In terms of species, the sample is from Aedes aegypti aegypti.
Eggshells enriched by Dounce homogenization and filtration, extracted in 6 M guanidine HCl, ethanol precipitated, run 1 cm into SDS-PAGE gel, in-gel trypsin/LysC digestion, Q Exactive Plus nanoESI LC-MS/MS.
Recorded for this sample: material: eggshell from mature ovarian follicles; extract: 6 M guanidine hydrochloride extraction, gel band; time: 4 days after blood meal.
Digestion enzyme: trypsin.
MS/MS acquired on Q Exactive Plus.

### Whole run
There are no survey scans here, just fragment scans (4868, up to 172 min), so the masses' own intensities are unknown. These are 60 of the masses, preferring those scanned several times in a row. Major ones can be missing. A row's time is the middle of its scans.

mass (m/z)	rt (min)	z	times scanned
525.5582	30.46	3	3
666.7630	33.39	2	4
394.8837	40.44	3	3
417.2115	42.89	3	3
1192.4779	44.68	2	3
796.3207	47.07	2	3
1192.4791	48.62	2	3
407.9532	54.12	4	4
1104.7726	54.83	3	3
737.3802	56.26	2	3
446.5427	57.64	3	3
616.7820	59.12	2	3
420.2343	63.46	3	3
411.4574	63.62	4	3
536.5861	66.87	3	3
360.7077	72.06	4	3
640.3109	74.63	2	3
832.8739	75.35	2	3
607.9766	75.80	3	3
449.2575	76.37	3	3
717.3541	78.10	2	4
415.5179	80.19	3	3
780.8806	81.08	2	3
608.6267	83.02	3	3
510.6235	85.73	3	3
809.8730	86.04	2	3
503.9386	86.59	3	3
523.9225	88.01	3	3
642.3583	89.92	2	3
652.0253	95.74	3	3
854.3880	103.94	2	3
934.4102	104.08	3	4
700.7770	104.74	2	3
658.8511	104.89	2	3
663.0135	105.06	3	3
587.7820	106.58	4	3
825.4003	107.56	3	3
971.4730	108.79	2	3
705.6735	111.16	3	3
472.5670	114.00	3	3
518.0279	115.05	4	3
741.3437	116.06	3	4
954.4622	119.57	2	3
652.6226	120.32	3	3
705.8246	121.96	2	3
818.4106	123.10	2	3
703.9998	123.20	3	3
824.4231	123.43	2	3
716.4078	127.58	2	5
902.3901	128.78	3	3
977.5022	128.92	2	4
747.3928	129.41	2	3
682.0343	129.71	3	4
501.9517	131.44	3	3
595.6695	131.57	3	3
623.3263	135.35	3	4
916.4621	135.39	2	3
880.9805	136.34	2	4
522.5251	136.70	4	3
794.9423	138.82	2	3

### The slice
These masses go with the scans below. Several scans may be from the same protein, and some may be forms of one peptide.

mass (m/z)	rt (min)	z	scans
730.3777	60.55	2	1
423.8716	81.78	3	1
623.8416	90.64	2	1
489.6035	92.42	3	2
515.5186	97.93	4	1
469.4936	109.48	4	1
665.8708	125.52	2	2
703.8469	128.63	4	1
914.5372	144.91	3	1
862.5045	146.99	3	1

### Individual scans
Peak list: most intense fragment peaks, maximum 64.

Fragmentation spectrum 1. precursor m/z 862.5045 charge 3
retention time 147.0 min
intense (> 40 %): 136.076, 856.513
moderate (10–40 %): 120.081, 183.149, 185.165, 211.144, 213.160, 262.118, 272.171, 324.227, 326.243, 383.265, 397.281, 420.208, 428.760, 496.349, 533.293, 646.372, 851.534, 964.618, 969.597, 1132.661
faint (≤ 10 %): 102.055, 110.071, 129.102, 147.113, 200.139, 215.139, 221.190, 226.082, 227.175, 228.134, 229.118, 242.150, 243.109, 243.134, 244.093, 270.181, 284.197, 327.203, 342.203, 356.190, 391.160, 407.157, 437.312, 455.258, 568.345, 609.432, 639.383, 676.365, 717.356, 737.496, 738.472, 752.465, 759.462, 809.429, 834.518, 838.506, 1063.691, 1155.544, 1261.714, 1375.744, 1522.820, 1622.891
Annotation: y(1) at 147.113; y(4) at 420.208; y(5) at 533.293; y(6) at 646.372; y(7) at 759.462; y(8) at 856.513; y(8)^2+ at 428.760; y(9) at 969.597; y(10) at 1132.661; y(11) at 1261.714; y(12) at 1375.744; y(13) at 1522.820; b(2) at 213.160; b(3) at 326.243; b(4) at 397.281; b(5) at 496.349; b(6) at 609.432; b(7) at 737.496; b(8) at 851.534; b(9) at 964.618; b(10) at 1063.691; y(1)-18 at 129.102; y(8)-18 at 838.506; a(2) at 185.165; internal-LP-28 at 183.149; internal-NI-28 at 200.139; internal-LP at 211.144; internal-NE-18 at 226.082; internal-LI at 227.175; internal-NI at 228.134; internal-LQ at 242.150; internal-QN at 243.109; internal-NE at 244.093; internal-FN at 262.118; internal-IAV at 284.197; internal-LPI at 324.227; internal-NIV at 327.203; internal-LQN at 356.190; internal-FNE at 391.160; internal-NEY at 407.157; internal-LPIL at 437.312; internal-VLQN at 455.258; immonium E at 102.055; immonium F at 120.081; immonium Y at 136.076
Peptide call: VLIAVLQNIVFNEYLPILLGSEK
How sure: firm

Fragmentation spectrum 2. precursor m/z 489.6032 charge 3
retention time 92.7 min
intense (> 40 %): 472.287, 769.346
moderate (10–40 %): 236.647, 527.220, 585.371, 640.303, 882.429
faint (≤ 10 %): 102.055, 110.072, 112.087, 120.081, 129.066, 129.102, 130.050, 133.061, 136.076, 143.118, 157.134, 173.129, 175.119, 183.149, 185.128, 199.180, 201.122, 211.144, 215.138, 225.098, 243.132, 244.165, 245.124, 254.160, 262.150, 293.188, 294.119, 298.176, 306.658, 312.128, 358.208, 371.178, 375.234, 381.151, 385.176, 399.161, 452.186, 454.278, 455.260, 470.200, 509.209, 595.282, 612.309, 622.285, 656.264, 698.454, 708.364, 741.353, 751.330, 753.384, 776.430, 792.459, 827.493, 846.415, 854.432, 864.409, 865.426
Annotation: y(1) at 175.119; y(2) at 262.150; y(3) at 375.234; y(4) at 472.287; y(4)^2+ at 236.647; y(5) at 585.371; y(5)^2+ at 293.188; y(6) at 698.454; y(7) at 827.493; b(3) at 312.128; b(4) at 399.161; b(5) at 470.200; b(6) at 527.220; b(7) at 640.303; b(8) at 769.346; b(8)^2+ at 385.176; b(9) at 882.429; y(2)-17 at 245.124; y(3)-17 at 358.208; y(4)-18 at 454.278; y(4)-17 at 455.260; b(3)-18 at 294.119; b(4)-18 at 381.151; b(5)-18 at 452.186; b(6)-18 at 509.209; b(8)-18 at 751.330; a(7) at 612.309; a(8) at 741.353; a(9) at 854.432; internal-AG at 129.066; internal-LS-28 at 173.129; internal-LP-28 at 183.149; internal-LS at 201.122; internal-LP at 211.144; internal-IE-28 at 215.138; internal-SH at 225.098; internal-IE at 243.132; internal-PLS at 298.176; immonium E at 102.055; immonium H at 110.072; immonium R-17 at 112.087
Peptide call: SSHSAGIELLPLSR
How sure: firm

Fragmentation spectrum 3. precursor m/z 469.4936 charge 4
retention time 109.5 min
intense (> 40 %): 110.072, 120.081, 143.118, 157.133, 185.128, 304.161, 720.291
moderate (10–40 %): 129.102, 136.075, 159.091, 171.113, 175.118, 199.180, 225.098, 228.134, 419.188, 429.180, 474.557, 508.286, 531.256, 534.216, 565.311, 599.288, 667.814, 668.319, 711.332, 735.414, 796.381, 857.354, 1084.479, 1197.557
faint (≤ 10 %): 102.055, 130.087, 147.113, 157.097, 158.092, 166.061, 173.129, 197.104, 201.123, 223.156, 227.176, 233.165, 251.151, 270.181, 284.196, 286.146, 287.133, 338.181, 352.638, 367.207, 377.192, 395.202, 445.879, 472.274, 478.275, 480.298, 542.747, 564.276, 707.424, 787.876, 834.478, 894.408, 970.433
Annotation: y(1) at 175.118; y(2) at 304.161; y(3) at 419.188; y(4) at 534.216; y(5) at 720.291; y(6) at 857.354; y(6)^2+ at 429.180; y(7) at 970.433; y(8) at 1084.479; y(8)^2+ at 542.747; y(9) at 1197.557; y(9)^2+ at 599.288; y(10)^2+ at 667.814; y(11)^2+ at 711.332; y(11)^3+ at 474.557; y(13)^2+ at 796.381; y(13)^3+ at 531.256; y(14)^3+ at 564.276; b(2) at 185.128; b(3) at 284.196; y(1)-17 at 158.092; y(2)-18 at 286.146; y(2)-17 at 287.133; y(13)-17^2+ at 787.876; a(2) at 157.133; internal-VG-28 at 129.102; internal-AV-28 at 143.118; internal-VG at 157.097; internal-AV at 171.113; internal-LS-28 at 173.129; internal-SH-28 at 197.104; internal-LS at 201.123; internal-HI-28 at 223.156; internal-SH at 225.098; internal-IN at 228.134; internal-HI at 251.151; internal-VGL at 270.181; internal-LSH at 338.181; internal-GLSH at 395.202; internal-HINL at 478.275; immonium E at 102.055; immonium H at 110.072; immonium W at 159.091; y(10)^2+ 13C at 668.319
Peptide call: LAVGLSHINLHWDDER
How sure: firm

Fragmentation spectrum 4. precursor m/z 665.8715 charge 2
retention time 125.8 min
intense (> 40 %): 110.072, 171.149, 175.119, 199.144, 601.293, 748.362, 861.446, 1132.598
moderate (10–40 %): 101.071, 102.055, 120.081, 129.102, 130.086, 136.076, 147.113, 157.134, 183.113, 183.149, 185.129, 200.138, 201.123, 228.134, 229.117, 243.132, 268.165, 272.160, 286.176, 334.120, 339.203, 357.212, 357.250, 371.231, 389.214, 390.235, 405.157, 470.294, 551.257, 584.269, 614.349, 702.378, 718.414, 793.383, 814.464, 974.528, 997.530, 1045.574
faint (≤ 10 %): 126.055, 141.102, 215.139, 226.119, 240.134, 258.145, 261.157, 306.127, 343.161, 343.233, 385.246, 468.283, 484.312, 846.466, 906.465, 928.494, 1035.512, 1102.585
Annotation: y(1) at 175.119; y(3) at 389.214; y(5) at 601.293; y(6) at 748.362; y(7) at 861.446; y(8) at 974.528; y(9) at 1045.574; y(10) at 1132.598; b(2) at 199.144; b(3) at 286.176; b(4) at 357.212; b(5) at 470.294; y(5)-17 at 584.269; b(3)-18 at 268.165; b(4)-18 at 339.203; a(2) at 171.149; internal-AI-28 at 157.134; internal-AI at 185.129; internal-VSA-18 at 240.134; internal-VSA at 258.145; internal-LF at 261.157; internal-SAI at 272.160; internal-VSAI at 371.231; internal-SAIL at 385.246; immonium F at 120.081
Peptide call: VVSAILFPDVDR
How sure: firm

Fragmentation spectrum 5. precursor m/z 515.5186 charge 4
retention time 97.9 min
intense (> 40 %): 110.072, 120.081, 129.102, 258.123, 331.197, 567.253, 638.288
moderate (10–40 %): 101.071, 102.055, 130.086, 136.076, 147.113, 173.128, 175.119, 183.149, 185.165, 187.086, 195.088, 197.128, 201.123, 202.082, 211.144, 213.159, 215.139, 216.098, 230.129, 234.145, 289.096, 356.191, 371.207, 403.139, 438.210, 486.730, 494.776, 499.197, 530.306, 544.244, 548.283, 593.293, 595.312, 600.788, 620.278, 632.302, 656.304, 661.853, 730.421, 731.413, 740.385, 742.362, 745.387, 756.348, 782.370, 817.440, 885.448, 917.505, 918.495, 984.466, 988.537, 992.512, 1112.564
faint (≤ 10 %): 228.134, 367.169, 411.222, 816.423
Annotation: y(1) at 147.113; y(2) at 234.145; y(3) at 331.197; y(5) at 593.293; y(8) at 984.466; y(9) at 1112.564; y(11)^2+ at 661.853; b(2) at 195.088; b(4) at 367.169; b(5) at 438.210; b(6) at 567.253; b(7) at 638.288; y(1)-18 at 129.102; y(1)-17 at 130.086; b(7)-18 at 620.278; immonium E at 102.055; immonium H at 110.072; immonium F at 120.081; immonium Y at 136.076
Peptide call: HGTAAEAVPIKDLYFDPSK
How sure: firm

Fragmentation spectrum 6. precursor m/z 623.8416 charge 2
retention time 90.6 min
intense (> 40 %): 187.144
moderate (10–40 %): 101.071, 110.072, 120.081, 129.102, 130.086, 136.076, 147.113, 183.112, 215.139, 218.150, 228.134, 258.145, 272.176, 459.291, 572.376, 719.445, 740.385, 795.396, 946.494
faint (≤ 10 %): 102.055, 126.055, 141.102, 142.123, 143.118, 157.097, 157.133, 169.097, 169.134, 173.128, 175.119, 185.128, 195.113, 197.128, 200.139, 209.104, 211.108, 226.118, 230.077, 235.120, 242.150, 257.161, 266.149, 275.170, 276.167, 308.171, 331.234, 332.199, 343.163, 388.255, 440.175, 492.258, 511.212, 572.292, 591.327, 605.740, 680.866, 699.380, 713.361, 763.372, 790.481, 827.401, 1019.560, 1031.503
Annotation: y(1) at 147.113; y(2) at 275.170; y(3) at 388.255; y(4) at 459.291; y(5) at 572.376; y(6) at 719.445; y(7) at 790.481; y(9) at 1019.560; b(2) at 228.134; b(3) at 343.163; y(1)-18 at 129.102; y(1)-17 at 130.086; y(2)-18 at 257.161; y(2)-17 at 258.145; b(2)-17 at 211.108; b(4)-17 at 440.175; b(5)-17 at 511.212; a(2) at 200.139; internal-AFI at 332.199; immonium Q at 101.071; immonium F at 120.081
Peptide call: LNDNAFIAIQK
How sure: firm

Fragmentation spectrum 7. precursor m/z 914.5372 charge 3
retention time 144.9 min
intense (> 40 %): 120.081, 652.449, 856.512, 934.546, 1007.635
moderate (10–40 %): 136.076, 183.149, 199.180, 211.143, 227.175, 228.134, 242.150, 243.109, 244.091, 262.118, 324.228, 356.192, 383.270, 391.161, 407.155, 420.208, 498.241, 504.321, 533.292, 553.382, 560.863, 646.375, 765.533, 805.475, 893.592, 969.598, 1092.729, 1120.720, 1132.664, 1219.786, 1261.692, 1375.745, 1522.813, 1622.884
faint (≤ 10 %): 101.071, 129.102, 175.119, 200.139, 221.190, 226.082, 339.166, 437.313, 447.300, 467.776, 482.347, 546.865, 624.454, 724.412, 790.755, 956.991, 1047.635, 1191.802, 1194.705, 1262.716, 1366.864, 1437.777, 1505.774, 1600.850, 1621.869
Against scan 1, this peptide measures about 156.10 Da heavier. The peaks in common include scan 1's y(5), y(6), y(8), y(9), y(10), y(11), y(12) and y(13). Moved by the same mass: scan 1's b(3) to 482.347 (b(4) here), b(4) to 553.382 (b(5) here), b(5) to 652.449 (b(6) here), b(6) to 765.533 (b(7) here), b(7) to 893.592 (b(8) here).
Annotation: y(4) at 420.208; y(5) at 533.292; y(6) at 646.375; y(8) at 856.512; y(9) at 969.598; y(10) at 1132.664; y(11) at 1261.692; y(12) at 1375.745; y(13) at 1522.813; y(14) at 1621.869; b(4) at 482.347; b(5) at 553.382; b(6) at 652.449; b(7) at 765.533; b(7)^2+ at 383.270; b(8) at 893.592; b(8)^2+ at 447.300; b(9) at 1007.635; b(9)^2+ at 504.321; b(10) at 1120.720; b(10)^2+ at 560.863; b(11) at 1219.786; b(12) at 1366.864; b(14)^2+ at 805.475; y(1)-18 at 129.102; y(13)-17 at 1505.774; b(2)-17^2+ at 120.081; b(16)-18^2+ at 934.546; a(6) at 624.454; a(10) at 1092.729; internal-LP-28 at 183.149; internal-LI-28 at 199.180; internal-NI-28 at 200.139; internal-LP at 211.143; internal-NE-18 at 226.082; internal-LI at 227.175; internal-NI at 228.134; internal-LQ at 242.150; internal-QN at 243.109; internal-NE at 244.091; internal-FN at 262.118; internal-LPI at 324.228; internal-LQN at 356.192; internal-FNE at 391.161; internal-NEY at 407.155; internal-LPIL at 437.313; immonium Q at 101.071; immonium Y at 136.076; y(14) 13C at 1622.884
Peptide call: RVLIAVLQNIVFNEYLPILLGSEK
How sure: firm

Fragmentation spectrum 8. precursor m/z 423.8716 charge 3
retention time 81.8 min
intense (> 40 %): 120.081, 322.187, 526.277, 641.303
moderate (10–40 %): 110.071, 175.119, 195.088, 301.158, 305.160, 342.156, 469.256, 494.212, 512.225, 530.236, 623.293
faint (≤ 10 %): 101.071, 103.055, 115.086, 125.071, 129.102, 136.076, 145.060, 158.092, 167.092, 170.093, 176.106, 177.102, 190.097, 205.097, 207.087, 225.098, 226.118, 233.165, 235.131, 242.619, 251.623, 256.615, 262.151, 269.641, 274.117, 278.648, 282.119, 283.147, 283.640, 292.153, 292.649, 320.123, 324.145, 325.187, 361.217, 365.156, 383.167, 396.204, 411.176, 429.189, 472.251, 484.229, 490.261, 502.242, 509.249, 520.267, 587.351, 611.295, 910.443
Annotation: y(1) at 175.119; y(2) at 322.187; y(3) at 469.256; y(3)^2+ at 235.131; y(4) at 526.277; y(5) at 641.303; b(2) at 205.097; b(3) at 342.156; b(4) at 429.189; b(5) at 530.236; y(1)-17 at 158.092; y(2)-17 at 305.160; y(4)-17 at 509.249; y(5)-18 at 623.293; y(8)-18 at 910.443; b(3)-18 at 324.145; b(4)-18 at 411.176; b(5)-18 at 512.225; b(5)-18^2+ at 256.615; b(6)-18 at 611.295; a(2) at 177.102; a(5) at 502.242; internal-GH-28 at 167.092; internal-GH at 195.088; internal-HS-18 at 207.087; internal-HS at 225.098; internal-GHS at 282.119; internal-DGF at 320.123; internal-GHST at 383.167; immonium H at 110.071; immonium F at 120.081
Peptide call: FGHSTVDGFFR
How sure: firm

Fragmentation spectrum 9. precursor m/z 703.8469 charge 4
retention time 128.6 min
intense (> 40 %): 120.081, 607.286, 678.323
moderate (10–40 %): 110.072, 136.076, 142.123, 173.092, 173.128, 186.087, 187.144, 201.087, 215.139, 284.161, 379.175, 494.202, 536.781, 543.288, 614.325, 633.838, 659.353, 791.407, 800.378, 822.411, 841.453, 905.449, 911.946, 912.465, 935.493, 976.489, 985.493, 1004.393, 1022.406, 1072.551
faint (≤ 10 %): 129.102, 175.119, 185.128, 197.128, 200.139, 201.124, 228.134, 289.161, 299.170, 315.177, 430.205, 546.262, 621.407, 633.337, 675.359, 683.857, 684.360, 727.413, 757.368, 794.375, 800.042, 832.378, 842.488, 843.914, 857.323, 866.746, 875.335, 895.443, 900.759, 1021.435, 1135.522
Annotation: y(1) at 175.119; y(2) at 289.161; y(4) at 546.262; y(5) at 659.353; y(6) at 822.411; y(7) at 935.493; y(8) at 1072.551; y(8)^2+ at 536.781; y(15)^2+ at 911.946; y(20)^3+ at 800.042; y(22)^3+ at 866.746; b(2) at 215.139; b(2)-18 at 197.128; b(3)-18 at 284.161; a(2) at 187.144; immonium H at 110.072; immonium F at 120.081; immonium Y at 136.076; y(20)^3+ 13C at 800.378
Peptide call: ITSIENNAFHNAGELEHLYLQENR
How sure: good

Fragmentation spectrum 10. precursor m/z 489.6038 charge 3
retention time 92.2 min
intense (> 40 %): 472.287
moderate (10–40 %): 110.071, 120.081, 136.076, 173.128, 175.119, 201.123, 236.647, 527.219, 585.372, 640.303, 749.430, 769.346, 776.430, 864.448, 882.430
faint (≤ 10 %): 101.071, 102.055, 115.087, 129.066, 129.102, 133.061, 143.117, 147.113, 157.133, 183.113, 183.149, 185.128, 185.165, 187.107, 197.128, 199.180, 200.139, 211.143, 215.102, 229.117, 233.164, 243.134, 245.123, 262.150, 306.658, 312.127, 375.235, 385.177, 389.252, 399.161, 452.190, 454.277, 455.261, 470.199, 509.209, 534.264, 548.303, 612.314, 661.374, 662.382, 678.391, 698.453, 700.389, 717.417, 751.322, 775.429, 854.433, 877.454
Same precursor as scan 2. The peaks in common include that scan's b(9), y(1), y(2), y(3), y(4), y(4)^2+, y(5) and y(6).
Annotation: y(1) at 175.119; y(2) at 262.150; y(3) at 375.235; y(4) at 472.287; y(4)^2+ at 236.647; y(5) at 585.372; y(6) at 698.453; b(3) at 312.127; b(4) at 399.161; b(5) at 470.199; b(6) at 527.219; b(7) at 640.303; b(8) at 769.346; b(8)^2+ at 385.177; b(9) at 882.430; y(2)-17 at 245.123; y(4)-18 at 454.277; y(4)-17 at 455.261; b(5)-18 at 452.190; b(6)-18 at 509.209; a(9) at 854.433; internal-AG-28 at 101.071; internal-AG at 129.066; internal-LS-28 at 173.128; internal-LS-18 at 183.113; internal-LP-28 at 183.149; internal-LS at 201.123; internal-LP at 211.143; internal-IE at 243.134; immonium E at 102.055; immonium H at 110.071
Peptide call: SSHSAGIELLPLSR
How sure: firm

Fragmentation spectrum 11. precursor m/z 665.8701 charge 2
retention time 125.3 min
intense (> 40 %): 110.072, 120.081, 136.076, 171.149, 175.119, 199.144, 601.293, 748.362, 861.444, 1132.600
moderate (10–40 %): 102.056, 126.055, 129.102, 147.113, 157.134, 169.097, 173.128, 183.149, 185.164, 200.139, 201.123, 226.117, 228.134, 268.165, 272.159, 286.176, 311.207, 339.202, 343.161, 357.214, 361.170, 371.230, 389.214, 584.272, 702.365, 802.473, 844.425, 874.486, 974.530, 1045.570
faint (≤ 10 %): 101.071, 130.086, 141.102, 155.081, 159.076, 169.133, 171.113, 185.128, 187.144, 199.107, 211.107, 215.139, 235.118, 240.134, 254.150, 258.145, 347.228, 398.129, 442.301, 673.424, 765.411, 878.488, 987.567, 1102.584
The same precursor as scan 4. Recurring here: that scan's y(1), y(3), y(5), y(6), y(7), y(8), y(9) and y(10).
Annotation: y(1) at 175.119; y(3) at 389.214; y(5) at 601.293; y(6) at 748.362; y(7) at 861.444; y(8) at 974.530; y(9) at 1045.570; y(10) at 1132.600; b(2) at 199.144; b(3) at 286.176; b(4) at 357.214; y(5)-17 at 584.272; y(7)-17 at 844.425; b(3)-18 at 268.165; b(4)-18 at 339.202; a(2) at 171.149; internal-AI-28 at 157.134; internal-SA at 159.076; internal-AI at 185.128; internal-VSA-18 at 240.134; internal-SAI-18 at 254.150; internal-VSA at 258.145; internal-SAI at 272.159; internal-VSAI at 371.230; immonium F at 120.081
Peptide call: VVSAILFPDVDR
How sure: firm

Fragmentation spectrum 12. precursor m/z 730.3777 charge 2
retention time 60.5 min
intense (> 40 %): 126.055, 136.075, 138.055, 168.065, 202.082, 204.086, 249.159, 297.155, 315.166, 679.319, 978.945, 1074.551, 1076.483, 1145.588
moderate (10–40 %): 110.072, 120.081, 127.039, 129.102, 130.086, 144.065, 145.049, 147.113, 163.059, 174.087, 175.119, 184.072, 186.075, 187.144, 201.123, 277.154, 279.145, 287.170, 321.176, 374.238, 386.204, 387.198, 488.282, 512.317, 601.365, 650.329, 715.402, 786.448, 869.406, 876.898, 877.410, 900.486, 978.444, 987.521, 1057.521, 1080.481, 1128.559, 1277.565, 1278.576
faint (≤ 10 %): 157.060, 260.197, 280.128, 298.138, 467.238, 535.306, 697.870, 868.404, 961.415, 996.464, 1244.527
Annotation: y(1) at 147.113; y(2) at 260.197; y(3) at 374.238; y(4) at 488.282; y(5) at 601.365; y(6) at 715.402; y(7) at 786.448; y(8) at 900.486; y(9) at 987.521; y(10) at 1074.551; y(11) at 1145.588; b(2) at 202.082; b(3) at 315.166; b(4) at 386.204; y(1)-18 at 129.102; y(1)-17 at 130.086; y(10)-17 at 1057.521; y(11)-17 at 1128.559; b(2)-18 at 184.072; b(3)-18 at 297.155; b(3)-17 at 298.138; a(2) at 174.087; a(3) at 287.170
Peptide call: NSIASSNANLNNLK
How sure: firm

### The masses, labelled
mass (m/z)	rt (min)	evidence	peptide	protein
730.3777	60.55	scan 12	NSIASSNANLNNLK	Uncharacterized protein (A0A6I8U2H0)
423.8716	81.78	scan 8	FGHSTVDGFFR	Uncharacterized protein (A0A1S4F7F6)
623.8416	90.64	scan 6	LNDNAFIAIQK	Uncharacterized protein (A0A6I8U2H0)
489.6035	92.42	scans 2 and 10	SSHSAGIELLPLSR	Uncharacterized protein (A0A1S4F7F6)
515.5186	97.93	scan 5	HGTAAEAVPIKDLYFDPSK	Uncharacterized protein (A0A1S4F7F6)
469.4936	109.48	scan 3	LAVGLSHINLHWDDER	Uncharacterized protein (A0A1S4F7F6)
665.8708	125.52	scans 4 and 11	VVSAILFPDVDR	Uncharacterized protein (A0A1S4F7F6)
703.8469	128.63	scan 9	ITSIENNAFHNAGELEHLYLQENR	Uncharacterized protein (A0A6I8U2H0)
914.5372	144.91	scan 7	RVLIAVLQNIVFNEYLPILLGSEK	Uncharacterized protein (A0A1S4F7F6)
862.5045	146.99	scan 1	VLIAVLQNIVFNEYLPILLGSEK	Uncharacterized protein (A0A1S4F7F6)

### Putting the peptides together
- Scans 1, 2, 3, 4, 5, 7, 8, 10 and 11: 7 peptides of Uncharacterized protein (5564683, A0A1S4F7F6). These scans cover residues 255-266, 393-406, 446-461, 468-491, 527-537 and 541-559 of its 765 residues.
- Scans 6, 9 and 12: 3 peptides of Uncharacterized protein (A0A6I8U2H0). These scans cover residues 268-291, 532-542 and 662-675 of its 801 residues.